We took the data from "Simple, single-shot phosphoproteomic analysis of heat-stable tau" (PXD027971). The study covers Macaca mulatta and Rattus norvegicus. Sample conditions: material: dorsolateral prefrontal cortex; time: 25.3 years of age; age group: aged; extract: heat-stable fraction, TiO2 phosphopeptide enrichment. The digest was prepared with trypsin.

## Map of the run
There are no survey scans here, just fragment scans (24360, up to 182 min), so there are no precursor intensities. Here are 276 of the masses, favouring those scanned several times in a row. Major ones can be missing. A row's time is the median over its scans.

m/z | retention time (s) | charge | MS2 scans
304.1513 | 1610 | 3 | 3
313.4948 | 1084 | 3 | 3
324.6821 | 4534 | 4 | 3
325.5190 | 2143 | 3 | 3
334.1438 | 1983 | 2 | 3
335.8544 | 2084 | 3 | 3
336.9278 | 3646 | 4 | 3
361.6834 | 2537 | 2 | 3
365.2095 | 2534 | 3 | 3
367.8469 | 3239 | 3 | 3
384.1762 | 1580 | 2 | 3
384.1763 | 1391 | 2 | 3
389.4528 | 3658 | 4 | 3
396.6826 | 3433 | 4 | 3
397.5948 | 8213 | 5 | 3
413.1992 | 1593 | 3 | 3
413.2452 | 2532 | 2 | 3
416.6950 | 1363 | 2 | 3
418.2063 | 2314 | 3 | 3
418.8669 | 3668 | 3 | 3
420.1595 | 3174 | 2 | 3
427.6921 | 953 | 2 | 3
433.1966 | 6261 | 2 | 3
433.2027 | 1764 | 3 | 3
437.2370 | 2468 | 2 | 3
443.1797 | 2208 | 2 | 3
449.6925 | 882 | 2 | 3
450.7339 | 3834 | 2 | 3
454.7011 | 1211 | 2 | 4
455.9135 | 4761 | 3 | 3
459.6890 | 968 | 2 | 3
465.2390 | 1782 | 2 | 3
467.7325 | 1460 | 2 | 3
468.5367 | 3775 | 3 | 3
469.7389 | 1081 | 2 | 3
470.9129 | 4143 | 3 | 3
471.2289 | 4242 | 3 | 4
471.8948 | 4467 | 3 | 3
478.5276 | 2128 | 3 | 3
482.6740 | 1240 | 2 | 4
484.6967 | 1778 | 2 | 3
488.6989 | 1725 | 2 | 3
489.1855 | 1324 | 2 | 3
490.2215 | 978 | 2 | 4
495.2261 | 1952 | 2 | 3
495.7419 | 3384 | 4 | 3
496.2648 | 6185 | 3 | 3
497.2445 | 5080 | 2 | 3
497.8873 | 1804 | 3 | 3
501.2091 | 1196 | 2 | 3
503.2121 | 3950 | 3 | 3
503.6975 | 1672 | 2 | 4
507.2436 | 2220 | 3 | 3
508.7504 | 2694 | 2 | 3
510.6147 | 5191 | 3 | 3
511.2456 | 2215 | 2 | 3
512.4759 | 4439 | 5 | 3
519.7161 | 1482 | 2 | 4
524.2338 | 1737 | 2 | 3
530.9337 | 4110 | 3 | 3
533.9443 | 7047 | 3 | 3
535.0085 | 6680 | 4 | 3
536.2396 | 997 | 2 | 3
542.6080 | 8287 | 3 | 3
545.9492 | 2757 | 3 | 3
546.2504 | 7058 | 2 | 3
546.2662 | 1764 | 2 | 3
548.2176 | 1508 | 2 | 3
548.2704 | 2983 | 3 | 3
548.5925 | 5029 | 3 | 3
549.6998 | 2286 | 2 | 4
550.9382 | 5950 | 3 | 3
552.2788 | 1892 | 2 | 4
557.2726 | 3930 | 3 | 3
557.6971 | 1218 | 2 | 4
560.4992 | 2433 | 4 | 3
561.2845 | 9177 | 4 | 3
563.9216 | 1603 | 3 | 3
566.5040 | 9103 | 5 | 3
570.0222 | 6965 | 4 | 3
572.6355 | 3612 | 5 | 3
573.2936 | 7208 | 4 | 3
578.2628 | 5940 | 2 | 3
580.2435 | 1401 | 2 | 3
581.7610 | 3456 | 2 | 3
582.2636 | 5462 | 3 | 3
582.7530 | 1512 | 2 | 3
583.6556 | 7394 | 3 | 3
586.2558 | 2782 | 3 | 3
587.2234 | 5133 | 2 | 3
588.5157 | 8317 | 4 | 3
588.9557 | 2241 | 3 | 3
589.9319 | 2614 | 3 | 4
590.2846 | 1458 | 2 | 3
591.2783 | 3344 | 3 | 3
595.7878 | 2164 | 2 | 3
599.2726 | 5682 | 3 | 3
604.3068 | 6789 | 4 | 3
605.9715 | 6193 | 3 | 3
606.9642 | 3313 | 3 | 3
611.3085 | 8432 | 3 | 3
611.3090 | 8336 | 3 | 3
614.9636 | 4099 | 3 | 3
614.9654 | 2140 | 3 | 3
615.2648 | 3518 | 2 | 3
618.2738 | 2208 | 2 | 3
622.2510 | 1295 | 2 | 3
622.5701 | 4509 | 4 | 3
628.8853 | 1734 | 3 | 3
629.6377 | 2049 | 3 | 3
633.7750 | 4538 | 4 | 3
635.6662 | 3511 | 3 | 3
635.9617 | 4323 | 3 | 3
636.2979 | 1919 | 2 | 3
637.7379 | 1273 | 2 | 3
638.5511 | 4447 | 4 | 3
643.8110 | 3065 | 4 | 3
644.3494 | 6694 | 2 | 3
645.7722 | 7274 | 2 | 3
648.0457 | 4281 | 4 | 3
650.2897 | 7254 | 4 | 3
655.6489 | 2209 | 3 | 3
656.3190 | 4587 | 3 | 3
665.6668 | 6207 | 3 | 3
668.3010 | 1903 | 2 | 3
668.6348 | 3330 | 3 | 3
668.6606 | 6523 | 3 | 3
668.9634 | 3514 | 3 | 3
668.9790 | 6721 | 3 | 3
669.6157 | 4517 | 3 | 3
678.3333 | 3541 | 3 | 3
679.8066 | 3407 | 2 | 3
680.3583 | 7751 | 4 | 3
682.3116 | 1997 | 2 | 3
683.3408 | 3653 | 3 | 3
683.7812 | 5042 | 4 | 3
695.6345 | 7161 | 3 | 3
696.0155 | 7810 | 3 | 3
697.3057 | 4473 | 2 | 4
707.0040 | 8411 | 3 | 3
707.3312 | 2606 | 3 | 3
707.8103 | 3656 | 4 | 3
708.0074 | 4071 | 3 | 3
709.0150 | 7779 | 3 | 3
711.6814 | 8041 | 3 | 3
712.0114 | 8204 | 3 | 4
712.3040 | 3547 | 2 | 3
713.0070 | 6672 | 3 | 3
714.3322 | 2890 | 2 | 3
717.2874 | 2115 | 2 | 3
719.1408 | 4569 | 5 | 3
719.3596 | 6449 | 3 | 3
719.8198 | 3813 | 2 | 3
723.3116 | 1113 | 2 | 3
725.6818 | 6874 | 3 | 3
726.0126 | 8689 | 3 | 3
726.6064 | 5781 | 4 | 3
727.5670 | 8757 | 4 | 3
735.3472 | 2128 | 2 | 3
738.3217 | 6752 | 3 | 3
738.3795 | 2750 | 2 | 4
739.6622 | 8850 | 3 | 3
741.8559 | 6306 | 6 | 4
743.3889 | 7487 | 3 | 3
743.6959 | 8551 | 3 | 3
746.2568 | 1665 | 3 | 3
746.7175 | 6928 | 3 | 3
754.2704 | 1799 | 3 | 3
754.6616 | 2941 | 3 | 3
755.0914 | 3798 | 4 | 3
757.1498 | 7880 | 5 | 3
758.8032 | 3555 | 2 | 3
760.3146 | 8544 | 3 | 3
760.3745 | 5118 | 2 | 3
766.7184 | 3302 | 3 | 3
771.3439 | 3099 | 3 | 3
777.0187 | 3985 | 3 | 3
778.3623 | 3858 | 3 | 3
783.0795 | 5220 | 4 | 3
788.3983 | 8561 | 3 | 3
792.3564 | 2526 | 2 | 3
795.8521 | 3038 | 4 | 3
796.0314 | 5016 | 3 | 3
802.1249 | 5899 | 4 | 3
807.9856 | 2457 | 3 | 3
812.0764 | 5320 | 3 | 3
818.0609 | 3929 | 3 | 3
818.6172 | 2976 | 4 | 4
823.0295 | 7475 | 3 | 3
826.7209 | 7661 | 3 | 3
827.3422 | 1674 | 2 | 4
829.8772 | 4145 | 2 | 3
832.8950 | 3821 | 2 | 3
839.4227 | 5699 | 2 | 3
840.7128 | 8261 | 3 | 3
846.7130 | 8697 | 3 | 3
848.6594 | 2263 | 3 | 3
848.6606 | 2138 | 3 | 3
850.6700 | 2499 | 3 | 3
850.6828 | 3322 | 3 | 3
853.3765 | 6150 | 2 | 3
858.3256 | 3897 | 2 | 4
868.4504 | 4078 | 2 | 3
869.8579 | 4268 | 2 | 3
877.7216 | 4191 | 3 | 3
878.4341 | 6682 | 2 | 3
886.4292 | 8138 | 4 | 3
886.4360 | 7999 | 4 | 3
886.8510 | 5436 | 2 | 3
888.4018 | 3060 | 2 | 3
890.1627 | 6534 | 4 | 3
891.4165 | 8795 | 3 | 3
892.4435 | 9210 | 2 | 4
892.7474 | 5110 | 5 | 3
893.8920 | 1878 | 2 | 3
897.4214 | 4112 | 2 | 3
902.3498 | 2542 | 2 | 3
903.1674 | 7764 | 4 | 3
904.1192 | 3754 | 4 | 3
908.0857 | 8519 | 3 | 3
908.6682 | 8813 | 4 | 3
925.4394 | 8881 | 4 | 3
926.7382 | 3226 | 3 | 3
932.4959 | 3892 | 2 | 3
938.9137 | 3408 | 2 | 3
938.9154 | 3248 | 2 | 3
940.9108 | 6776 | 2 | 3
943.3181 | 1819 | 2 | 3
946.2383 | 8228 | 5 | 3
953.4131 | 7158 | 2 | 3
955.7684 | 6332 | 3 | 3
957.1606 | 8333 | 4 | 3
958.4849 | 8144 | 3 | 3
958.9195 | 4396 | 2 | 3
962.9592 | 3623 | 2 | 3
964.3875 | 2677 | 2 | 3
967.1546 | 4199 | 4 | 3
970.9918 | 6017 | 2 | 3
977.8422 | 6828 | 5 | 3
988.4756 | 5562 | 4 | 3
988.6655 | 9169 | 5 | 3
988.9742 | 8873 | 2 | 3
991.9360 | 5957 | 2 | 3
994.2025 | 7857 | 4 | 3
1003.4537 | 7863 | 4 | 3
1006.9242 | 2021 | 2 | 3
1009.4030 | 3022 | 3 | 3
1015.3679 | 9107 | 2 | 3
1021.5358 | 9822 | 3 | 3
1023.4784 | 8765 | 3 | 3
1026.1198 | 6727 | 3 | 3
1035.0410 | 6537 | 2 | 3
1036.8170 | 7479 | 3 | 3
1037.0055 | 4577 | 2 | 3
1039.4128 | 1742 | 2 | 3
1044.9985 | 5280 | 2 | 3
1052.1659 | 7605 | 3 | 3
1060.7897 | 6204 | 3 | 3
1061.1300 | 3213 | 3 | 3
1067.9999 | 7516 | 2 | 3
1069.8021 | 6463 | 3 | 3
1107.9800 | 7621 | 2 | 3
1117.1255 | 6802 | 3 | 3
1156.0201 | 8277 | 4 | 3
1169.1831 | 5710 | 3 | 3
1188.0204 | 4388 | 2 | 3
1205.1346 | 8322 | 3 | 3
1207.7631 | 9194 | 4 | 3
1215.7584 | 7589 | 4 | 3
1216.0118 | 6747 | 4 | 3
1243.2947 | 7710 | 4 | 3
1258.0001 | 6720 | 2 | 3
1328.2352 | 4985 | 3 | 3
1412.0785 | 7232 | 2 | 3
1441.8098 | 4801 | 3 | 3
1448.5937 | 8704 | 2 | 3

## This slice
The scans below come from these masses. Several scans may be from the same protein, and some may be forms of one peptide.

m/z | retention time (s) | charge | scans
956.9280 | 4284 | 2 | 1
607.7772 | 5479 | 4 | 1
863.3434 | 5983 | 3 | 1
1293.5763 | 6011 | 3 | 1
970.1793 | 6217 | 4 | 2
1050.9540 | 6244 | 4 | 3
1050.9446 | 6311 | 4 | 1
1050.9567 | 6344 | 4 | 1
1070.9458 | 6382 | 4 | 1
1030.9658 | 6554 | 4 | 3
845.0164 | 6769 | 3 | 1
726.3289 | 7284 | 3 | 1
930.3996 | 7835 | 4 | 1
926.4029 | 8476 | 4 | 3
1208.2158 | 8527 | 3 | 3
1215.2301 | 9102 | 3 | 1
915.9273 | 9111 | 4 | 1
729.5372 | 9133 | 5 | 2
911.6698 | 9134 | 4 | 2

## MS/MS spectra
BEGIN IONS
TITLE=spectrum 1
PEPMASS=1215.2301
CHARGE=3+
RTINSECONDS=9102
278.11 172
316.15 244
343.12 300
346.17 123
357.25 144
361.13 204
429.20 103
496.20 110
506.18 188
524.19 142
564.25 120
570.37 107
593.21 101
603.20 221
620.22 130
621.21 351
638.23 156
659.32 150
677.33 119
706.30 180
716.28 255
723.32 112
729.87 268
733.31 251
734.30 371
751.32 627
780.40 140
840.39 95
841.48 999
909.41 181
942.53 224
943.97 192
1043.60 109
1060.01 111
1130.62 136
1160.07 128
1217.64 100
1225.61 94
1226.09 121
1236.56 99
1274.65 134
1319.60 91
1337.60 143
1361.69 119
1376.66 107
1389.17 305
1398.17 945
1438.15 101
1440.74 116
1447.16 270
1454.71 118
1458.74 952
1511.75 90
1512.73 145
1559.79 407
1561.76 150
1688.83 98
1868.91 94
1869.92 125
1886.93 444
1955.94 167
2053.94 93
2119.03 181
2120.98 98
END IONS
Fragment ions: y3 +PLK 357.25, y5 +GR 570.37, y8 +PSS 841.48, y9 +T 942.53, y12 +SST 1217.64, y13 +G 1274.65, y14 +S 1361.69, y15 +P 1458.74, y15 2+ 729.87, y16 +T 1559.79, y16 2+ 780.40, y17 +E 1688.83, y19 +PT 1886.93, y19 2+ 943.97, y20 +S(ph) 2053.94, y27 2+ 1447.16, b4 361.13, b5 +Y 524.19, b6 +N 638.23, b7 +L 751.32, y15-H2O 1440.74, y19-H2O 1868.91, y19-NH3 1869.92, y20-H3PO4 1955.94, y21-H3PO4 2119.03, y21-H3PO4 2+ 1060.01, y23-H3PO4 2+ 1160.07, y27-H3PO4 2+ 1398.17, y27-H2O 2+ 1438.15, y28-H3PO4 2+ 1454.71, y29-H3PO4 2+ 1511.75, b4-H2O 343.12, b5-H2O 506.18, b6-H2O 620.22, b6-NH3 621.21, b7-H2O 733.31, b7-NH3 734.30, a5 496.20, internal YN 278.11, internal PTF 346.17, internal PTET 429.20, internal PTFMS 564.25, internal PTFMSL 677.33
Peptide call: SGSEYNLPTFMSLYS(ph)PTETPSGSSTTPSSGRPLK (prob. 0.90)
Protein: Bassoon presynaptic cytomatrix protein (BSN, F7G7A7)

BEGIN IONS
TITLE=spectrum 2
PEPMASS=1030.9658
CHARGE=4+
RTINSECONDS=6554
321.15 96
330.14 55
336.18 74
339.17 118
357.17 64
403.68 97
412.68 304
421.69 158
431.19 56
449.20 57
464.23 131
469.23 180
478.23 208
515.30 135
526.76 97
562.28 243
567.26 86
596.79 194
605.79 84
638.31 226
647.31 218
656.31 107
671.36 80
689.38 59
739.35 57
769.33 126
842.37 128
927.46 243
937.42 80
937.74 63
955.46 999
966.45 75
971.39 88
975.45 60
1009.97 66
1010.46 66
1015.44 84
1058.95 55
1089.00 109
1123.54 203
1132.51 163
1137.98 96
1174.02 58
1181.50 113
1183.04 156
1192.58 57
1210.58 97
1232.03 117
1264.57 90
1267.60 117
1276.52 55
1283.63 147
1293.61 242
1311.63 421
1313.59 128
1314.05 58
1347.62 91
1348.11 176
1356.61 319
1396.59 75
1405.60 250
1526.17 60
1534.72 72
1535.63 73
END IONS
Fragment ions: y4 515.30, y6 +SS(ph) 769.33, y8 +SD 971.39, y18 2+ 1015.44, y19 2+ +S 1058.95, y21 2+ +GT 1137.98, y22 2+ +S 1181.50, y23 2+ +T 1232.03, y26 2+ +PSY 1405.60, b5 567.26, b8 +SST 842.37, b8 2+ 421.69, b9 +L 955.46, b9 2+ 478.23, b10 2+ +P 526.76, b11 +A 1123.54, b11 2+ 562.28, b12 +S 1210.58, b12 2+ 605.79, b13 +T 1311.63, b13 2+ 656.31, y6-H3PO4 671.36, y6-H3PO4 2+ 336.18, y18-H3PO4 2+ 966.45, y19-H3PO4 2+ 1009.97, y21-H3PO4 2+ 1089.00, y22-H3PO4 2+ 1132.51, y23-H3PO4 2+ 1183.04, y24-H3PO4 2+ 1264.57, y26-H3PO4 2+ 1356.61, y26-H2O 2+ 1396.59, b8-H2O 2+ 412.68, b9-H2O 2+ 469.23, b12-H2O 1192.58, b12-H2O 2+ 596.79, b13-H2O 1293.61, b13-H2O 2+ 647.31, b15-H2O 2+ 739.35, a9 927.46, a13 1283.63, internal PAST 357.17, internal TPSY 449.20
Peptide call: SRGEHSSTLPASTPSYTSGTSPTSLSSLEEDSDSS(ph)PSRR (prob. 0.75); SRGEHSSTLPASTPSYTSGTSPTSLSSLEEDSDS(ph)SPSRR (prob. 0.15); anything else (prob. 0.10)
These differ only in where the modification sits.
Protein: Bassoon presynaptic cytomatrix protein (BSN, F7G7A7)

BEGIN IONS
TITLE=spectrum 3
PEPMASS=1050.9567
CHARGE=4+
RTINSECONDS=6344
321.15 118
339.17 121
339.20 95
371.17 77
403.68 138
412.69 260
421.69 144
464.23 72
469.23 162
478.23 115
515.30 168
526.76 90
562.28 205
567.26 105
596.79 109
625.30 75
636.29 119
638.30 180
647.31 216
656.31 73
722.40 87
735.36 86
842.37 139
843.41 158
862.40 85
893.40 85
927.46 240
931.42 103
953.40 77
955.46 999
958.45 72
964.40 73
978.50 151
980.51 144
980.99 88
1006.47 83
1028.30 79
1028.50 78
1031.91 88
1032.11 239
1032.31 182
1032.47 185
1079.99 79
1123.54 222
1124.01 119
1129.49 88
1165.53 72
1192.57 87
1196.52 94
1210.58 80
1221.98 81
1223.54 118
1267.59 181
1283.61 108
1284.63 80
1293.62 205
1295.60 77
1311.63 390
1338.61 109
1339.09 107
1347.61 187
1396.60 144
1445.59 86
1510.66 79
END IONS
Fragment ions: y4 515.30, y26 2+ 1445.59, b5 567.26, b7 2+ +SS 371.17, b8 +T 842.37, b8 2+ 421.69, b9 +L 955.46, b9 2+ 478.23, b10 2+ +P 526.76, b11 +A 1123.54, b11 2+ 562.28, b12 +S 1210.58, b13 +T 1311.63, b13 2+ 656.31, y26-H3PO4 2+ 1396.60, b8-H2O 2+ 412.69, b9-H2O 2+ 469.23, b12-H2O 1192.57, b12-H2O 2+ 596.79, b13-H2O 1293.62, b13-H2O 2+ 647.31, a9 927.46
Peptide call: SRGEHSSTLPASTPSYTSGTS(ph)PTSLSSLEEDSDSS(ph)PSRR (prob. 0.15); SRGEHSSTLPASTPSYTS(ph)GTSPTSLSSLEEDSDSS(ph)PSRR (prob. 0.05); SRGEHSSTLPASTPS(ph)YTSGTSPTSLSSLEEDSDSS(ph)PSRR (prob. 0.05); anything else (prob. 0.75)
These differ only in where the modification sits.
Protein: Bassoon presynaptic cytomatrix protein (BSN, F7G7A7), if the peptide is right

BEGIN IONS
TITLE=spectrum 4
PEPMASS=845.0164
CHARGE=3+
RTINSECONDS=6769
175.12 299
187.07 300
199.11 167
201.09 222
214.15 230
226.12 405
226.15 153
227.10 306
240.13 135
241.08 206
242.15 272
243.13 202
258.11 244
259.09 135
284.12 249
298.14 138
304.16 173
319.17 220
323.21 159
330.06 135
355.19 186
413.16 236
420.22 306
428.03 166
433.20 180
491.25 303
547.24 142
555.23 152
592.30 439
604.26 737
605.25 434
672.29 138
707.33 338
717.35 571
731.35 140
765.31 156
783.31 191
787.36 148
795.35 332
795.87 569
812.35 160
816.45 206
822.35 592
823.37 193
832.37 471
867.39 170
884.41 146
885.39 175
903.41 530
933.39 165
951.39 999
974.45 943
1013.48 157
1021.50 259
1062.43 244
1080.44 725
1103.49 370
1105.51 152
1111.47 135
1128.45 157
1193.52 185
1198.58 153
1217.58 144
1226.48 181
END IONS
Fragment ions: y1 +R 175.12, y3 +SG 319.17, y4 +T 420.22, y5 +A 491.25, y6 +T 592.30, y7 +D 707.33, y8 +D 822.35, y9 +E 951.39, y10 +E 1080.44, y11 +L 1193.52, b2 +QI 242.15, y9-H2O 933.39, y10-H2O 1062.43, b8-H3PO4 884.41, a2 214.15, prec-H3PO4 3+ 812.35
Peptide call: QILEMS(ph)AEEDNLEEDDTATSGR (prob. 0.99)
Protein: Bassoon presynaptic cytomatrix protein (BSN, F7G7A7)

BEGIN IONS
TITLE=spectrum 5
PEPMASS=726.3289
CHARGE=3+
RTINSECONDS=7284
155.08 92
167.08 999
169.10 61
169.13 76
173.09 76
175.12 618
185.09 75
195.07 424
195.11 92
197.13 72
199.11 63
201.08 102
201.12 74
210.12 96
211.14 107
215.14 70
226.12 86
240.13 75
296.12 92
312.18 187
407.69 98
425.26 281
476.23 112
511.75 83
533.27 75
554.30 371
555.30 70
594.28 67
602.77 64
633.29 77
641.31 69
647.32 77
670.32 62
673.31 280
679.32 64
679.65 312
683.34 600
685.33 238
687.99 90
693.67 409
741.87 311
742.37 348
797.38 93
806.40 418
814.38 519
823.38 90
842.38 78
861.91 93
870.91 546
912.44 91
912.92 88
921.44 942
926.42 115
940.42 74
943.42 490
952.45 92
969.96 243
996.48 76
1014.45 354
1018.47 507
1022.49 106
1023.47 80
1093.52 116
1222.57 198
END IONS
Fragment ions: y1 +R 175.12, y2 +H 312.18, y3 +L 425.26, y4 +E 554.30, y5 +E 683.34, y6 +M 814.38, y6 2+ 407.69, y7 +E 943.42, y8 +A 1014.45, y11 2+ +RQA 685.33, y12 2+ +L 741.87, y13 2+ +E 806.40, y14 2+ +E 870.91, y15 2+ +T 921.44, y16 2+ +P 969.96, y13-H2O 2+ 797.38, y14-H2O 2+ 861.91, y15-H2O 2+ 912.44, y15-NH3 2+ 912.92, b10-H3PO4 2+ 533.27, prec-H3PO4 3+ 693.67, internal AE-CO 173.09, internal PT 199.11, internal AE 201.08, y12 2+ M+1 742.37
Peptide call: AS(ph)PTEELRQAAEMEELHR (prob. 0.99)
Protein: Bassoon presynaptic cytomatrix protein (BSN, F7G7A7) (or a close relative)

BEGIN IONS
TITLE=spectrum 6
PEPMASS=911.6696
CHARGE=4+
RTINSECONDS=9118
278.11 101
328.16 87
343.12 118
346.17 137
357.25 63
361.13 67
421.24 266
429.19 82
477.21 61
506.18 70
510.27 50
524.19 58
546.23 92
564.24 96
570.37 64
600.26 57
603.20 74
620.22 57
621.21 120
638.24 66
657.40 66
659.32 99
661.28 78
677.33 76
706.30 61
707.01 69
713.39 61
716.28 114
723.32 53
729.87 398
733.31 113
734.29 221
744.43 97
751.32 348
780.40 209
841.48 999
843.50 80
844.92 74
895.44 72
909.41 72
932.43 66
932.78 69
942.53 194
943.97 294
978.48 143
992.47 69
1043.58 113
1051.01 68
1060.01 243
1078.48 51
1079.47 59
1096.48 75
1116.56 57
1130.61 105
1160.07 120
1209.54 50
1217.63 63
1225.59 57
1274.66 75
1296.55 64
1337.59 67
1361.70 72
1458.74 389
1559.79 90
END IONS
Same neutral mass as scan 1, at another charge and at about the same time. Recurring here: that scan's y12, y13, y14, y15, y15 2+, y16, y16 2+ and y19 2+.
Fragment ions: y3 +PLK 357.25, y5 +GR 570.37, y6 +S 657.40, y7 +S 744.43, y8 +P 841.48, y8 2+ 421.24, y9 +T 942.53, y10 +T 1043.58, y11 +S 1130.61, y12 +S 1217.63, y13 +G 1274.66, y14 +S 1361.70, y15 +P 1458.74, y15 2+ 729.87, y16 +T 1559.79, y16 2+ 780.40, y17 2+ +E 844.92, y18 2+ +T 895.44, y19 2+ +P 943.97, b4 361.13, b5 +Y 524.19, b6 +N 638.24, b7 +L 751.32, b10 +PTF 1096.48, y20-H3PO4 2+ 978.48, y21-H3PO4 2+ 1060.01, y22-H3PO4 2+ 1116.56, y23-H3PO4 2+ 1160.07, y24-H3PO4 2+ 1225.59, b4-H2O 343.12, b5-H2O 506.18, b6-H2O 620.22, b6-NH3 621.21, b7-H2O 733.31, b7-NH3 734.29, b10-H2O 1078.48, b12-H2O 1296.55, a7 723.32, internal YN 278.11, internal PTF-H2O 328.16, internal PTF 346.17, internal PTET 429.19, internal PTFM 477.21, internal PTFMS 564.24, internal PTFMSL 677.33
Peptide call: SGSEYNLPTFMSLYS(ph)PTETPSGSSTTPSSGRPLK (prob. 0.99)
Protein: Bassoon presynaptic cytomatrix protein (BSN, F7G7A7)

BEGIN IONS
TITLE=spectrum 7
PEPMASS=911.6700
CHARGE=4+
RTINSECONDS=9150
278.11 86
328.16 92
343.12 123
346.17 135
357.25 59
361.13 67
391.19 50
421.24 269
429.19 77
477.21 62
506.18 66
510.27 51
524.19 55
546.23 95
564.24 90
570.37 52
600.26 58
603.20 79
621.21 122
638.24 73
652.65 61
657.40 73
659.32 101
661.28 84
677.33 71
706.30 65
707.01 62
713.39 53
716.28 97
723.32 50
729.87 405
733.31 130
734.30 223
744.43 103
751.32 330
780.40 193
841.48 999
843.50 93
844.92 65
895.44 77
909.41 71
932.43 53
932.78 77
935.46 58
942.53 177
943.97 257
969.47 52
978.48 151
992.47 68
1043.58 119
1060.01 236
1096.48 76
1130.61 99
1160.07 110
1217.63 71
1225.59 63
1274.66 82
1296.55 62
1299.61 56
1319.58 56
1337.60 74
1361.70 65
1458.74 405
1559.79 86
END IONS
Same precursor as scan 6. Recurring here: that scan's y14, y15, y15 2+, y16, y16 2+, y17 2+, y18 2+ and y19 2+.
Fragment ions: y3 +PLK 357.25, y5 +GR 570.37, y6 +S 657.40, y7 +S 744.43, y8 +P 841.48, y8 2+ 421.24, y9 +T 942.53, y10 +T 1043.58, y11 +S 1130.61, y13 +GS 1274.66, y14 +S 1361.70, y15 +P 1458.74, y15 2+ 729.87, y16 +T 1559.79, y16 2+ 780.40, y17 2+ +E 844.92, y18 2+ +T 895.44, y19 2+ +P 943.97, b4 361.13, b5 +Y 524.19, b6 +N 638.24, b7 +L 751.32, b10 +PTF 1096.48, y19-NH3 2+ 935.46, y20-H3PO4 2+ 978.48, y21-H3PO4 2+ 1060.01, y23-H3PO4 2+ 1160.07, y24-H3PO4 2+ 1225.59, b4-H2O 343.12, b5-H2O 506.18, b6-NH3 621.21, b7-H2O 733.31, b7-NH3 734.30, b12-H2O 1296.55, a7 723.32, internal YN 278.11, internal PTF-H2O 328.16, internal PTF 346.17, internal YNL 391.19, internal PTET 429.19, internal PTFM 477.21, internal PTFMS 564.24, internal PTFMSL 677.33
Peptide call: SGSEYNLPTFMSLYS(ph)PTETPSGSSTTPSSGRPLK (prob. 0.99)
Protein: Bassoon presynaptic cytomatrix protein (BSN, F7G7A7)

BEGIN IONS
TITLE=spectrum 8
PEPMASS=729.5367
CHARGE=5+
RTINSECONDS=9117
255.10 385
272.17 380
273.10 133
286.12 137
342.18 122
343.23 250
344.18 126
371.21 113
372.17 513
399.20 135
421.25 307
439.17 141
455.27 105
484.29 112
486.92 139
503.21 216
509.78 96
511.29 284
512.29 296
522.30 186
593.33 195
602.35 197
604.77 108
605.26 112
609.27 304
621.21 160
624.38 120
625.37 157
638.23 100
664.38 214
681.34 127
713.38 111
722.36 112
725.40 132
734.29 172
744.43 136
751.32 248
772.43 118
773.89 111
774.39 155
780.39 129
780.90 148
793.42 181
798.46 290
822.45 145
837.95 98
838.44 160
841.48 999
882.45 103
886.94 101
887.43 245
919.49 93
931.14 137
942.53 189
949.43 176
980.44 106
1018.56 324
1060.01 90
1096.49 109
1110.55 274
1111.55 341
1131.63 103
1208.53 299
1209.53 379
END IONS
The same neutral mass as scan 6, in a different charge state and at about the same time. The peaks in common include that scan's b6, b7, b10, y7, y8, y8 2+, y9 and y16 2+.
Fragment ions: y7 744.43, y8 +P 841.48, y8 2+ 421.25, y9 +T 942.53, y10 2+ +T 522.30, y14 2+ 681.34, y15 3+ +P 486.92, y16 2+ +T 780.39, b6 638.23, b7 +L 751.32, b9 +PT 949.43, b10 +F 1096.49, y18-NH3 2+ 886.94, y21-H3PO4 2+ 1060.01, b6-NH3 621.21, b7-NH3 734.29, b11-H2O 1209.53
Peptide call: SGSEYNLPTFMSLYS(ph)PTETPSGSSTTPSSGRPLK (prob. 0.75); anything else (prob. 0.25)
Protein: Bassoon presynaptic cytomatrix protein (BSN, F7G7A7), if the peptide is right

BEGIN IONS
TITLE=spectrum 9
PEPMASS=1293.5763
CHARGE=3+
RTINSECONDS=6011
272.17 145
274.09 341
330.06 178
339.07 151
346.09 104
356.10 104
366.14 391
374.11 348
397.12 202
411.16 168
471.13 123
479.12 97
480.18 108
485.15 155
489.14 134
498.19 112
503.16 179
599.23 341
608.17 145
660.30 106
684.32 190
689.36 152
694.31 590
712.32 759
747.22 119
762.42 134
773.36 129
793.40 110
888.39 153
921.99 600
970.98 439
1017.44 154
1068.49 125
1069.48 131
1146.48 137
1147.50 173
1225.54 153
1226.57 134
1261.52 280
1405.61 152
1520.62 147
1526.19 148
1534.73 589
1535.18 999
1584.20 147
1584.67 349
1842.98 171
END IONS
Fragment ions: nothing assigned
Peptide call: no peptide assigned

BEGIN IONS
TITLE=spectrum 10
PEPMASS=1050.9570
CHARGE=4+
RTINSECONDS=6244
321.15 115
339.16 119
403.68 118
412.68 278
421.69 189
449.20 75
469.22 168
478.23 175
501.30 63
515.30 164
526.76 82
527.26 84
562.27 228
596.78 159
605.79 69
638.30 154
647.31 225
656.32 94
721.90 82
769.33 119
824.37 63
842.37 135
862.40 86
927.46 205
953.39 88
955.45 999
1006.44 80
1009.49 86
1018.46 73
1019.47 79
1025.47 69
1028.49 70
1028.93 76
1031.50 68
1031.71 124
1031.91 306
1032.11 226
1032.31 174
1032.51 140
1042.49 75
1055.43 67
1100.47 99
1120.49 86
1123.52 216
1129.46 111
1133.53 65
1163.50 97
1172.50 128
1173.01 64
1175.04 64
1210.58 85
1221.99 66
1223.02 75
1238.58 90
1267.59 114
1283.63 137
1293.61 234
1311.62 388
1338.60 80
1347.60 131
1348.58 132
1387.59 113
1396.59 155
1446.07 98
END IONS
Fragment ions: y4 515.30, y6 +SS(ph) 769.33, b8 842.37, b8 2+ 421.69, b9 +L 955.45, b9 2+ 478.23, b10 2+ +P 526.76, b11 2+ +A 562.27, b12 +S 1210.58, b12 2+ 605.79, b13 +T 1311.62, b13 2+ 656.32, y20-H3PO4 2+ 1100.47, y22-H3PO4 2+ 1172.50, y23-H3PO4 2+ 1223.02, y26-H3PO4 2+ 1396.59, b8-H2O 2+ 412.68, b9-H2O 2+ 469.22, b12-H2O 2+ 596.78, b13-H2O 1293.61, b13-H2O 2+ 647.31, a9 927.46, a13 1283.63, internal TPSY 449.20, b10 2+ M+1 527.26
Peptide call: SRGEHSSTLPASTPSYTSGTS(ph)PTSLSSLEEDSDSS(ph)PSRR (prob. 0.20); SRGEHSSTLPASTPSYTSGTSPTSLS(ph)SLEEDSDSS(ph)PSRR (prob. 0.15); SRGEHSSTLPASTPSYTSGTSPTS(ph)LSSLEEDSDSS(ph)PSRR (prob. 0.15); SRGEHSSTLPASTPSYTSGTSPTSLSS(ph)LEEDSDSS(ph)PSRR (prob. 0.10); anything else (prob. 0.40)
These differ only in where the modification sits.
Protein: Bassoon presynaptic cytomatrix protein (BSN, F7G7A7), if the peptide is right

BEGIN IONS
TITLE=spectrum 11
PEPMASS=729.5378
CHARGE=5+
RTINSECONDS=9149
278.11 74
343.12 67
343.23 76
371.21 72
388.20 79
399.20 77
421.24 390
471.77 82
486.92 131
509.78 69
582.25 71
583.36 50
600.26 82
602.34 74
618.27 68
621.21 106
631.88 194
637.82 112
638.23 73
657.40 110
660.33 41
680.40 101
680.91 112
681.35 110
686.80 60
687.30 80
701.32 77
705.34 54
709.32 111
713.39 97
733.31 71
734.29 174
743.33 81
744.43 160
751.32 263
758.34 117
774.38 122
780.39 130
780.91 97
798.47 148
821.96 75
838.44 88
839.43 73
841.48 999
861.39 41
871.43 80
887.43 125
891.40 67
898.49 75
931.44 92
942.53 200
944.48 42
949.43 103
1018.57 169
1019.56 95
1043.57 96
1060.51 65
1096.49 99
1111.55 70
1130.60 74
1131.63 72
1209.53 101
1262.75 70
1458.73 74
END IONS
Same neutral mass as scan 7, in a different charge state and at about the same time. The peaks in common include that scan's y7, y8, y8 2+, y9, y10, y11, y15 and y16 2+.
Fragment ions: y6 657.40, y7 +S 744.43, y8 +P 841.48, y8 2+ 421.24, y9 +T 942.53, y9 2+ 471.77, y10 +T 1043.57, y11 +S 1130.60, y13 2+ +GS 637.82, y14 2+ +S 681.35, y15 +P 1458.73, y15 3+ 486.92, y16 2+ +T 780.39, b6 638.23, b7 +L 751.32, b10 +PTF 1096.49, b4-H2O 343.12, b6-NH3 621.21, b7-H2O 733.31, b7-NH3 734.29, internal YN 278.11
Peptide call: SGSEYNLPTFMSLYS(ph)PTETPSGSSTTPSSGRPLK (prob. 0.60); SGSEYNLPTFMS(ph)LYSPTETPSGSSTTPSSGRPLK (prob. 0.15); SGSEYNLPTFMSLY(ph)SPTETPSGSSTTPSSGRPLK (prob. 0.10); anything else (prob. 0.15)
These differ only in where the modification sits.
Protein: Bassoon presynaptic cytomatrix protein (BSN, F7G7A7)

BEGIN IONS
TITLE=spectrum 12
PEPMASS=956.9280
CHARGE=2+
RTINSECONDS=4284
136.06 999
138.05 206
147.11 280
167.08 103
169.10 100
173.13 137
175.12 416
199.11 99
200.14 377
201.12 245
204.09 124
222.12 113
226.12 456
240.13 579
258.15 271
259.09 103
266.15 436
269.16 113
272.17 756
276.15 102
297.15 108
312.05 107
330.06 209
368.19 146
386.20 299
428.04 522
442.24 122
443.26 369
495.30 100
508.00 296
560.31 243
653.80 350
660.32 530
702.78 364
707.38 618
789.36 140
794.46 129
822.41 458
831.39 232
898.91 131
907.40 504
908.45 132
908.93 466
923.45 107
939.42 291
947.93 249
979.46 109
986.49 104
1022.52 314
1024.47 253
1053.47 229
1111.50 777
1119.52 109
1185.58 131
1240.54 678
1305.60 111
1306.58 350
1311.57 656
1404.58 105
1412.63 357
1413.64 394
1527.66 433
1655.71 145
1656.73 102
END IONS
Fragment ions: y1 +R 175.12, y5 560.31, y6 +F 707.38, y7 +D 822.41, y9 +SD 1024.47, y10 +S 1111.50, y11 +E 1240.54, y12 +A 1311.57, y13 +T 1412.63, y14 +D 1527.66, y15 +Q 1655.71, b2 +EK 258.15, b3 +Q 386.20, b2-H2O 240.13, b3-H2O 368.19, prec-H2O 2+ 947.93, y13 M+1 1413.64
Peptide call: EKQDTAESSDDFGSQLR (prob. 0.99)
Protein: Bassoon presynaptic cytomatrix protein (BSN, F7G7A7)

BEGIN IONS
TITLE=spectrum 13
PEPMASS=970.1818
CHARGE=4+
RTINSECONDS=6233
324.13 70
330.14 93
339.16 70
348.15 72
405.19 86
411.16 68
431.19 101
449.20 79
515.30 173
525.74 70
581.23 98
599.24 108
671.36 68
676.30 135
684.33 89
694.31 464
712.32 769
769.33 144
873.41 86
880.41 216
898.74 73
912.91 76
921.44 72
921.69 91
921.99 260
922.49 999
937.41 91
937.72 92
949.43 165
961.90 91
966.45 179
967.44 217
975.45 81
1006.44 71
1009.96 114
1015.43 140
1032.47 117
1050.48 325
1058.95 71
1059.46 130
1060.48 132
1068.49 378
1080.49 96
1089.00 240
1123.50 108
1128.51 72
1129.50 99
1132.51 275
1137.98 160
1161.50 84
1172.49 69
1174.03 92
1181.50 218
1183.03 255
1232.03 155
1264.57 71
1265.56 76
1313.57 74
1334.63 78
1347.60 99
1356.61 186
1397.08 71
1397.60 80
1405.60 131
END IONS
Fragment ions: y4 515.30, y6 +SS(ph) 769.33, y18 2+ 1015.43, y19 2+ +S 1058.95, y21 2+ +GT 1137.98, y22 2+ +S 1181.50, y23 2+ +T 1232.03, y26 2+ +PSY 1405.60, y26 3+ 937.41, b3 +GEH 324.13, b4 +S 411.16, b6 +ST 599.24, b7 +L 712.32, b8 2+ +P 405.19, b9 +A 880.41, b10 +S 967.44, b11 +T 1068.49, y6-H3PO4 671.36, y8-H3PO4 873.41, y18-H3PO4 2+ 966.45, y19-H3PO4 2+ 1009.96, y20-H3PO4 2+ 1060.48, y21-H3PO4 2+ 1089.00, y22-H3PO4 2+ 1132.51, y22-H2O 2+ 1172.49, y23-H3PO4 2+ 1183.03, y24-H3PO4 2+ 1264.57, y26-H3PO4 2+ 1356.61, y26-NH3 2+ 1397.08, b6-H2O 581.23, b7-H2O 694.31, b10-H2O 949.43, b11-H2O 1050.48, b11-H2O 2+ 525.74, a7 684.33, internal PSY-H2O 330.14, internal PSY 348.15, internal TPSY 449.20, y19 2+ M+1 1059.46
Peptide call: GEHSSTLPASTPSYTSGTSPTSLSSLEEDSDSS(ph)PSRR (prob. 0.65); GEHSSTLPASTPSYTSGTSPTSLSSLEEDSDS(ph)SPSRR (prob. 0.15); GEHSSTLPASTPSYTSGTSPTS(ph)LSSLEEDSDSSPSRR (prob. 0.05); anything else (prob. 0.15)
These differ only in where the modification sits.
Protein: Bassoon presynaptic cytomatrix protein (BSN, F7G7A7)

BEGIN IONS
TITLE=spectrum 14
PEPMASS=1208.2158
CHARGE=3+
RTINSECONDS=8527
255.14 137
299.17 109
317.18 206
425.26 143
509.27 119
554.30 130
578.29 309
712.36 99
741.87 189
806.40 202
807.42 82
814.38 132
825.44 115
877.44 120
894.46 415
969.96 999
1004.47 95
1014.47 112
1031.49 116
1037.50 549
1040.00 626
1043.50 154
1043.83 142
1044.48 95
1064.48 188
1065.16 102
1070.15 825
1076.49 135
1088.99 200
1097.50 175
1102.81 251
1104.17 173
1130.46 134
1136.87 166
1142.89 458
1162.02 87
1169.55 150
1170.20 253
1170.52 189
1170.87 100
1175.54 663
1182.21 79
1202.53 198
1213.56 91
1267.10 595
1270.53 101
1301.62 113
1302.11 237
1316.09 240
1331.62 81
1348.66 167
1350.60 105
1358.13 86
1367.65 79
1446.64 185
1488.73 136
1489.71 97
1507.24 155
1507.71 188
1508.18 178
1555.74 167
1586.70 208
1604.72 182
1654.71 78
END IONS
Compared with scan 5, this peptide measures about 1445.66 Da heavier. Recurring here: that scan's y3, y4, y6, y8, y12 2+, y13 2+ and y16 2+.
Fragment ions: y3 +LHR 425.26, y4 +E 554.30, y6 +ME 814.38, y8 +AE 1014.47, y10 +QA 1213.56, y12 2+ +LR 741.87, y13 2+ +E 806.40, y16 2+ +PTE 969.96, y18 2+ +AS(ph) 1088.99, y22 2+ 1316.09, y28 3+ 1102.81, b3 +SKT 317.18, b7 712.36, b8 +L 825.44, b12 1331.62, b13 +D 1446.64, y17-H3PO4 2+ 1004.47, y17-H2O 2+ 1044.48, y18-H3PO4 2+ 1040.00, y19-H3PO4 2+ 1097.50, y20-H3PO4 2+ 1162.02, y22-H3PO4 2+ 1267.10, y23-H3PO4 2+ 1350.60, y28-H3PO4 2+ 1604.72, b3-H2O 299.17, b8-H2O 807.42, b9-H3PO4 894.46, b13-H3PO4 1348.66, b15-H3PO4 1586.70, prec-H3PO4 3+ 1175.54, prec-NH3 3+ 1202.53, internal PPSNL 509.27
Peptide call: SKTPPSNLS(ph)PIEDAS(ph)PTEELRQAAEMEELHR (prob. 0.99)
Protein: Bassoon presynaptic cytomatrix protein (BSN, F7G7A7)

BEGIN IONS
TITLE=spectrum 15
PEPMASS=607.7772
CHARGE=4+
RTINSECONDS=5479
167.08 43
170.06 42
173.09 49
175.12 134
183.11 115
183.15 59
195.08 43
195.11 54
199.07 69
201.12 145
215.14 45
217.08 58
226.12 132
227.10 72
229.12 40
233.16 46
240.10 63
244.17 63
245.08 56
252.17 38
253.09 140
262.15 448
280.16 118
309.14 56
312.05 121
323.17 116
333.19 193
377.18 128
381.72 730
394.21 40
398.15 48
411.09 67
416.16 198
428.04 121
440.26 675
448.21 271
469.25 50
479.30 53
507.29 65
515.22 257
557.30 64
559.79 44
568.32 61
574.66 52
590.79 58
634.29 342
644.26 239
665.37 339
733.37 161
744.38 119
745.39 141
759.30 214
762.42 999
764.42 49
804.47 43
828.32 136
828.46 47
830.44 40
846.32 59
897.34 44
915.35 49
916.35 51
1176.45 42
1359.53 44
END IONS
Fragment ions: y1 +R 175.12, y4 +PPA 440.26, y5 +Q 568.32, y6 +P 665.37, y6 2+ 333.19, y7 +P 762.42, y7 2+ 381.72, b2 +HD 253.09, b3 +Y 416.16, b4 +V 515.22, b5 +E 644.26, b6 +D 759.30, b7 +S 846.32, b11 1176.45, y7-NH3 745.39, b3-H2O 398.15, b7-H2O 828.32, b8-H2O 915.35, internal PP 195.11, internal SE-H2O 199.07, internal VE-CO 201.12, internal SE 217.08, internal PQ 226.12, internal VE 229.12, internal ED 245.08, internal PPQ 323.17, internal QPPA 394.21, b8-H2O M+1 916.35
Peptide call: HDYVEDSSEGGLS(ph)PLPPQPPAR (prob. 0.95)
Protein: Bassoon presynaptic cytomatrix protein (BSN, F7G7A7)

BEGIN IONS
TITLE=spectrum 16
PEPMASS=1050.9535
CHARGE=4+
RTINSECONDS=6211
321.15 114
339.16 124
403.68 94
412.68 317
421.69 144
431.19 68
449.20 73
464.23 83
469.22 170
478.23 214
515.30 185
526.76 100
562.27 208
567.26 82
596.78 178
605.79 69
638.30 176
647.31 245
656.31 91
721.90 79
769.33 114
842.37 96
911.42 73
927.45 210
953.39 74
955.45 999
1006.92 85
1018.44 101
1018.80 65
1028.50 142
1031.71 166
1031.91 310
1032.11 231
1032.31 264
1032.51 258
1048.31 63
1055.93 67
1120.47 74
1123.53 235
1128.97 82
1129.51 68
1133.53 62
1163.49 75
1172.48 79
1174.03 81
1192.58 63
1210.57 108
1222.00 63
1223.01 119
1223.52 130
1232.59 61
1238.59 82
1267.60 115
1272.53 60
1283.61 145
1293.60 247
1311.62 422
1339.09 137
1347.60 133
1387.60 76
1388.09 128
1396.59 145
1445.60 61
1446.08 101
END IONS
Fragment ions: y4 515.30, y6 +S(ph)S 769.33, y31 3+ 1120.47, b5 567.26, b8 +SST 842.37, b8 2+ 421.69, b9 +L 955.45, b9 2+ 478.23, b10 2+ +P 526.76, b11 2+ +A 562.27, b12 +S 1210.57, b12 2+ 605.79, b13 +T 1311.62, b13 2+ 656.31, y18-NH3 2+ 1006.92, y21-H3PO4 2+ 1128.97, y22-H3PO4 2+ 1172.48, y23-H3PO4 2+ 1223.01, y26-H3PO4 2+ 1396.59, b8-H2O 2+ 412.68, b9-H2O 2+ 469.22, b12-H2O 2+ 596.78, b13-H2O 1293.60, b13-H2O 2+ 647.31, a9 927.45
Peptide call: SRGEHSSTLPASTPSYTSGTS(ph)PTSLSSLEEDSDS(ph)SPSRR (prob. 0.25); SRGEHSSTLPASTPSYTSGTSPT(ph)SLSSLEEDSDSS(ph)PSRR (prob. 0.15); SRGEHSSTLPASTPSYTSGTSPTSLSSLEEDSDS(ph)S(ph)PSRR (prob. 0.05); SRGEHSSTLPASTPSYTSGTSPTSLSSLEEDS(ph)DS(ph)SPSRR (prob. 0.05); anything else (prob. 0.50)
These differ only in where the modification sits.
Protein: Bassoon presynaptic cytomatrix protein (BSN, F7G7A7), if the peptide is right

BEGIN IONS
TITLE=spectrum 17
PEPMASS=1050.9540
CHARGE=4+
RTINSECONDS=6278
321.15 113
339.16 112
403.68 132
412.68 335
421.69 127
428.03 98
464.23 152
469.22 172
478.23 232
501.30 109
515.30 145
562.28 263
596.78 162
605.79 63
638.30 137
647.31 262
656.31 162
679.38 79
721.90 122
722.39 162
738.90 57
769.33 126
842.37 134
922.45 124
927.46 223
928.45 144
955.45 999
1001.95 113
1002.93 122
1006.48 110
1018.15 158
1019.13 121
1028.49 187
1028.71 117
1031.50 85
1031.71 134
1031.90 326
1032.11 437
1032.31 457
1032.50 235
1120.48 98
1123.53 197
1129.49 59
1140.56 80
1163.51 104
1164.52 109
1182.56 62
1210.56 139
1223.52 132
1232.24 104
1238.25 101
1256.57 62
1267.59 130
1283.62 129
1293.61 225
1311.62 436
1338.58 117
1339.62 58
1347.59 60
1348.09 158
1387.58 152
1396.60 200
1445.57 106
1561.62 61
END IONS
Fragment ions: y4 515.30, y6 +SS(ph) 769.33, y26 2+ 1445.57, y31 3+ 1120.48, b8 842.37, b8 2+ 421.69, b9 +L 955.45, b9 2+ 478.23, b11 2+ +PA 562.28, b12 +S 1210.56, b12 2+ 605.79, b13 +T 1311.62, b13 2+ 656.31, y26-H3PO4 2+ 1396.60, b8-H2O 2+ 412.68, b9-H2O 2+ 469.22, b12-H2O 2+ 596.78, b13-H2O 1293.61, b13-H2O 2+ 647.31, a13 1283.62
Peptide call: SRGEHSSTLPASTPS(ph)YTSGTSPTSLSSLEEDSDSS(ph)PSRR (prob. 0.15); SRGEHSSTLPASTPSYTSGTS(ph)PTSLSSLEEDSDS(ph)SPSRR (prob. 0.10); anything else (prob. 0.75)
These differ only in where the modification sits.
Protein: Bassoon presynaptic cytomatrix protein (BSN, F7G7A7), if the peptide is right

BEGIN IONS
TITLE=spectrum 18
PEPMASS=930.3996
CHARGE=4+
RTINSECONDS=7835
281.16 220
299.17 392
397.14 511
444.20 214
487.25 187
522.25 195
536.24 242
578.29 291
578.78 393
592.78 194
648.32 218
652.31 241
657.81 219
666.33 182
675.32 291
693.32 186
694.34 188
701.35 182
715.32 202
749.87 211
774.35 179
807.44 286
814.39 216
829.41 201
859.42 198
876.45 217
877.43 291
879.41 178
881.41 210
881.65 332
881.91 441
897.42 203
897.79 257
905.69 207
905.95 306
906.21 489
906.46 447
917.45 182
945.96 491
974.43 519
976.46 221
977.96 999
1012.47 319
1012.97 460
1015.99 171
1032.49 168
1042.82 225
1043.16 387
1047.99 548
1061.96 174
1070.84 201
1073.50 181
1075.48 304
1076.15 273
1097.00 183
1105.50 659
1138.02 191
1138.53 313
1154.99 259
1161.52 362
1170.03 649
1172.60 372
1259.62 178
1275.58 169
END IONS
Fragment ions: y11 2+ 693.32, y12 2+ +L 749.87, y13 2+ +E 814.39, y16 2+ +PTE 977.96, y16 3+ 652.31, b3 +S(ph)KT 397.14, y16-CH4SO 2+ 945.96, y17-H3PO4 2+ 1012.47, y18-H3PO4 2+ 1047.99, y19-H3PO4 2+ 1105.50, y20-H3PO4 2+ 1170.03, b3-H3PO4 299.17, b7-H3PO4 694.34, b8-H3PO4 807.44, b8-H2O 2+ 444.20, b9-H3PO4 974.43, b10-H3PO4 2+ 536.24, b11-H3PO4 2+ 592.78, y17-H3PO4 2+ M+1 1012.97
Peptide call: S(ph)KTPPSNLS(ph)PIEDAS(ph)PTEELRQAAEM(ox)EELHR (prob. 0.50); SKT(ph)PPSNLS(ph)PIEDAS(ph)PTEELRQAAEM(ox)EELHR (prob. 0.30); anything else (prob. 0.20)
These differ only in where the modification sits.
Protein: Bassoon presynaptic cytomatrix protein (BSN, F7G7A7)

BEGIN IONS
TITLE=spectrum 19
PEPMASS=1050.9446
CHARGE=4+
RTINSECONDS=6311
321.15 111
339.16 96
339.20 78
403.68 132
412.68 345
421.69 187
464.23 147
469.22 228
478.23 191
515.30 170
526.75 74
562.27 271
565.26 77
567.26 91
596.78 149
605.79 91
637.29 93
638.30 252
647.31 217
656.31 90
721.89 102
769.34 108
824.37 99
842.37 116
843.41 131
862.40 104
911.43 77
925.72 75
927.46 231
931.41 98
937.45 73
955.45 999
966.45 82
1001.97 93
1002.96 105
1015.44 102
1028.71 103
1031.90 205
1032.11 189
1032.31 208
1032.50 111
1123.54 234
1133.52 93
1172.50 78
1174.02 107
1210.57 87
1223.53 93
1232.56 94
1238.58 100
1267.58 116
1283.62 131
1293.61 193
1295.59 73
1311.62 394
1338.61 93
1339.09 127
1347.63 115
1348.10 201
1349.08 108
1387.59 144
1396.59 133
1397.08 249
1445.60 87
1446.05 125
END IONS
Fragment ions: y4 515.30, y6 +SS(ph) 769.34, y18 2+ 1015.44, b5 567.26, b8 +SST 842.37, b8 2+ 421.69, b9 +L 955.45, b9 2+ 478.23, b10 2+ +P 526.75, b11 +A 1123.54, b11 2+ 562.27, b12 +S 1210.57, b12 2+ 605.79, b13 +T 1311.62, b13 2+ 656.31, b20 2+ 1002.96, y18-H3PO4 2+ 966.45, y22-H3PO4 2+ 1172.50, y26-H3PO4 2+ 1396.59, b8-H2O 824.37, b8-H2O 2+ 412.68, b9-H2O 937.45, b9-H2O 2+ 469.22, b12-H2O 2+ 596.78, b13-H2O 1293.61, b13-H2O 2+ 647.31, a9 927.46, a13 1283.62, y26-H3PO4 2+ M+1 1397.08
Peptide call: SRGEHSSTLPASTPSYTSGTS(ph)PTSLSSLEEDSDSS(ph)PSRR (prob. 0.55); SRGEHSSTLPASTPSYTSGTS(ph)PTSLSSLEEDSDS(ph)SPSRR (prob. 0.10); anything else (prob. 0.35)
These differ only in where the modification sits.
Protein: Bassoon presynaptic cytomatrix protein (BSN, F7G7A7), if the peptide is right

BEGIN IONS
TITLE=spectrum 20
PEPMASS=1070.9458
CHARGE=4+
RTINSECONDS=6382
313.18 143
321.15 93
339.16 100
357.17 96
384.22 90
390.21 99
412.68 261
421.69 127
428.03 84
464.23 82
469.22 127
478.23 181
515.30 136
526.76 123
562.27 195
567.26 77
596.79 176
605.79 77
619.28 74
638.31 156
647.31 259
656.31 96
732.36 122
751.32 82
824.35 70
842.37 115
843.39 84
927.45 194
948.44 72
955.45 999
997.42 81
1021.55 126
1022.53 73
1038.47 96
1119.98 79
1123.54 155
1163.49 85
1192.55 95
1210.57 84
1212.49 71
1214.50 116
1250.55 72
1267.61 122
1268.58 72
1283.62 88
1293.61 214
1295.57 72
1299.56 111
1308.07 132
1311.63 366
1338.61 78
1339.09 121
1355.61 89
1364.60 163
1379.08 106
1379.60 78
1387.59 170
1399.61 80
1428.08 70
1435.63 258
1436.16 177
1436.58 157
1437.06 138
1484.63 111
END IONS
Fragment ions: nothing assigned
Peptide call: no reliable match

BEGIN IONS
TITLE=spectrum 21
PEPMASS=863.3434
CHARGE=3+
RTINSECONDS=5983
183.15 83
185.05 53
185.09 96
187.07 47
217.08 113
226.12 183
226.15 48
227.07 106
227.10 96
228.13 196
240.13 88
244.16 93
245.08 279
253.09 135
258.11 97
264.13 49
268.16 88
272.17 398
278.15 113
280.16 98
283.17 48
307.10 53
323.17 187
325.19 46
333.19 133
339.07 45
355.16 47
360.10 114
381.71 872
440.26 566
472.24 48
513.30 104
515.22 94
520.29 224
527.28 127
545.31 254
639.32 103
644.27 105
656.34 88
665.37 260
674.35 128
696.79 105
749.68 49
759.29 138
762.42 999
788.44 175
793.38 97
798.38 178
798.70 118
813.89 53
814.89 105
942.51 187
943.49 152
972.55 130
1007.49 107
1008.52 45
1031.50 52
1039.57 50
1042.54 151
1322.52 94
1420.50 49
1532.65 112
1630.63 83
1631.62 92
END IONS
Compared with scan 15, the neutral mass is about 159.93 Da heavier. The peaks in common include that scan's b4, b5, b6, y4, y6, y6 2+, y7 and y7 2+.
Fragment ions: y4 440.26, y6 +PQ 665.37, y6 2+ 333.19, y7 +P 762.42, y7 2+ 381.71, y9 +PL 972.55, b2 +HD 253.09, b4 +YV 515.22, b5 +E 644.27, b6 +D 759.29, internal GGL 228.13, internal PPQ 323.17
Peptide call: HDYVEDS(ph)S(ph)EGGLS(ph)PLPPQPPAR (prob. 0.80); anything else (prob. 0.20)
Protein: Bassoon presynaptic cytomatrix protein (BSN, F7G7A7), if the peptide is right

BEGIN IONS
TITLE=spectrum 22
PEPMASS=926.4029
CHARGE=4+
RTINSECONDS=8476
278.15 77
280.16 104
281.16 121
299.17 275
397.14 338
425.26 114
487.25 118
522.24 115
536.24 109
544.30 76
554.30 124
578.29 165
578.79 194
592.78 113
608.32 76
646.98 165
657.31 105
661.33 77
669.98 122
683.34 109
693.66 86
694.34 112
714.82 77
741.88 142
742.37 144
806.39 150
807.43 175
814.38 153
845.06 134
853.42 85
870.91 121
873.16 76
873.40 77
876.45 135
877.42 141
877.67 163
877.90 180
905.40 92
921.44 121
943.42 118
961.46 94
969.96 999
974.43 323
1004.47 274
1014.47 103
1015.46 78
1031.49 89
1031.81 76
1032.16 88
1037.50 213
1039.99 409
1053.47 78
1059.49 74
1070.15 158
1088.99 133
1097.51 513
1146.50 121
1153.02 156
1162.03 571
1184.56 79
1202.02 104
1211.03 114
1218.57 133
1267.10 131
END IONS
Compared with scan 14, this peptide measures about 79.96 Da heavier. Recurring here: that scan's y3, y4, y6, y8, y12 2+, y13 2+, y16 2+ and y18 2+. Moved by the same mass: scan 14's b3 to 397.14, b8 to 905.40.
Fragment ions: y3 +LHR 425.26, y4 +E 554.30, y5 +E 683.34, y6 +M 814.38, y7 +E 943.42, y8 +A 1014.47, y12 2+ 741.88, y13 2+ +E 806.39, y14 2+ +E 870.91, y15 2+ +T 921.44, y16 2+ +P 969.96, y16 3+ 646.98, y17 2+ +S(ph) 1053.47, y18 2+ +A 1088.99, y19 2+ +D 1146.50, y20 2+ +E 1211.03, b3 +S(ph)KT 397.14, b8 905.40, y16-NH3 2+ 961.46, y17-H3PO4 2+ 1004.47, y18-H3PO4 2+ 1039.99, y19-H3PO4 2+ 1097.51, y20-H3PO4 2+ 1162.03, y20-H2O 2+ 1202.02, y21-H3PO4 2+ 1218.57, y22-H3PO4 2+ 1267.10, b3-H3PO4 299.17, b7-H3PO4 694.34, b8-H3PO4 807.43, b9-H3PO4 974.43, b10-H3PO4 2+ 536.24, b11-H3PO4 1184.56, b11-H3PO4 2+ 592.78, b12-H3PO4 2+ 657.31, b13-H3PO4 2+ 714.82, y12 2+ M+1 742.37
Peptide call: S(ph)KTPPSNLS(ph)PIEDAS(ph)PTEELRQAAEMEELHR (prob. 0.65); SKT(ph)PPSNLS(ph)PIEDAS(ph)PTEELRQAAEMEELHR (prob. 0.35)
These differ only in where the modification sits.
Protein: Bassoon presynaptic cytomatrix protein (BSN, F7G7A7)

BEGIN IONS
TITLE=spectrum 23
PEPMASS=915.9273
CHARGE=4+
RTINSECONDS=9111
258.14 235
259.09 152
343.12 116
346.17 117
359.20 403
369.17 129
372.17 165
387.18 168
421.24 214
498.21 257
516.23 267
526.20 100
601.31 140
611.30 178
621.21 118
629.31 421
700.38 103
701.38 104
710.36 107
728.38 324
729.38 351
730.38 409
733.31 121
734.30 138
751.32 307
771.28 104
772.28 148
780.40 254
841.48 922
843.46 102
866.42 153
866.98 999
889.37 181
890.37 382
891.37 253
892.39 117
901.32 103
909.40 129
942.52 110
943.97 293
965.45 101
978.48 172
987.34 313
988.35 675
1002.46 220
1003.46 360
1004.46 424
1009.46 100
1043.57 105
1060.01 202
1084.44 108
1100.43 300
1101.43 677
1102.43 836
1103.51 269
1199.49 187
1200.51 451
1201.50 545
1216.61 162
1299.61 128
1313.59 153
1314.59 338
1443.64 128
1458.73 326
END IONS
Fragment ions: y8 841.48, y8 2+ 421.24, y9 +T 942.52, y10 +T 1043.57, y15 1458.73, y16 2+ +T 780.40, y19 2+ +PTE 943.97, b7 751.32, b13 1443.64, y13-NH3 2+ 629.31, y20-H3PO4 2+ 978.48, y21-H3PO4 2+ 1060.01, b4-H2O 343.12, b6-NH3 621.21, b7-H2O 733.31, b7-NH3 734.30, internal PTF 346.17, internal STTP 387.18
Peptide call: SGSEYNLPTFM(ox)SLYS(ph)PTETPSGSSTTPSSGRPLK picked at isotope +1 (prob. 0.90)
Protein: Bassoon presynaptic cytomatrix protein (BSN, F7G7A7)

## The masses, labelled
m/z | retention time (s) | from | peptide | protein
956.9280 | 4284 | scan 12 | EKQDTAESSDDFGSQLR | BSN
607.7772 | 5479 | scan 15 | HDYVEDSSEGGLS(ph)PLPPQPPAR | BSN
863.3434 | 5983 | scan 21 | HDYVEDS(ph)S(ph)EGGLS(ph)PLPPQPPAR (uncertain) | BSN, if the peptide is right
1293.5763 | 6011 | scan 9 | no label | -
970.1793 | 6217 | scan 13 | GEHSSTLPASTPSYTSGTSPTSLSSLEEDSDSS(ph)PSRR (site uncertain) | BSN
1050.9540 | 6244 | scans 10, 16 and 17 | SRGEHSSTLPASTPSYTSGTS(ph)PTSLSSLEEDSDS(ph)SPSRR (only a guess) | BSN, if the peptide is right
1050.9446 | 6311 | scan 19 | SRGEHSSTLPASTPSYTSGTS(ph)PTSLSSLEEDSDSS(ph)PSRR (uncertain) | BSN, if the peptide is right
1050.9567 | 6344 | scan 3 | SRGEHSSTLPASTPSYTSGTS(ph)PTSLSSLEEDSDSS(ph)PSRR (only a guess) | BSN, if the peptide is right
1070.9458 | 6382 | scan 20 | no label | -
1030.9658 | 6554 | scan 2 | SRGEHSSTLPASTPSYTSGTSPTSLSSLEEDSDSS(ph)PSRR (site uncertain) | BSN
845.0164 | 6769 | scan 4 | QILEMS(ph)AEEDNLEEDDTATSGR | BSN
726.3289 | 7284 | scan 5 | AS(ph)PTEELRQAAEMEELHR | BSN (or a close relative)
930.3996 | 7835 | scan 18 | S(ph)KTPPSNLS(ph)PIEDAS(ph)PTEELRQAAEM(ox)EELHR (site uncertain) | BSN
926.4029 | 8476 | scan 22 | S(ph)KTPPSNLS(ph)PIEDAS(ph)PTEELRQAAEMEELHR (site uncertain) | BSN
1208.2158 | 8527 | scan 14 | SKTPPSNLS(ph)PIEDAS(ph)PTEELRQAAEMEELHR | BSN
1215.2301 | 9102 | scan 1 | SGSEYNLPTFMSLYS(ph)PTETPSGSSTTPSSGRPLK | BSN
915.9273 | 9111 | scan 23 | SGSEYNLPTFM(ox)SLYS(ph)PTETPSGSSTTPSSGRPLK picked at isotope +1 | BSN
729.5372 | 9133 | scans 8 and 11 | SGSEYNLPTFMSLYS(ph)PTETPSGSSTTPSSGRPLK (uncertain) | BSN, if the peptide is right
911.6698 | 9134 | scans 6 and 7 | SGSEYNLPTFMSLYS(ph)PTETPSGSSTTPSSGRPLK | BSN

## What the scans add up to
- Scans 1, 2, 4, 5, 6, 7, 11, 12, 13, 14, 15, 18, 22 and 23: 8 peptides of Bassoon presynaptic cytomatrix protein (BSN, F7G7A7). These scans cover residues 575-613, 626-647, 755-793, 870-900 and 929-962 of its 3722 residues. 1 of the peptides could also come from a close relative. Scans 3, 8, 10, 16, 17, 19 and 21 may belong here too.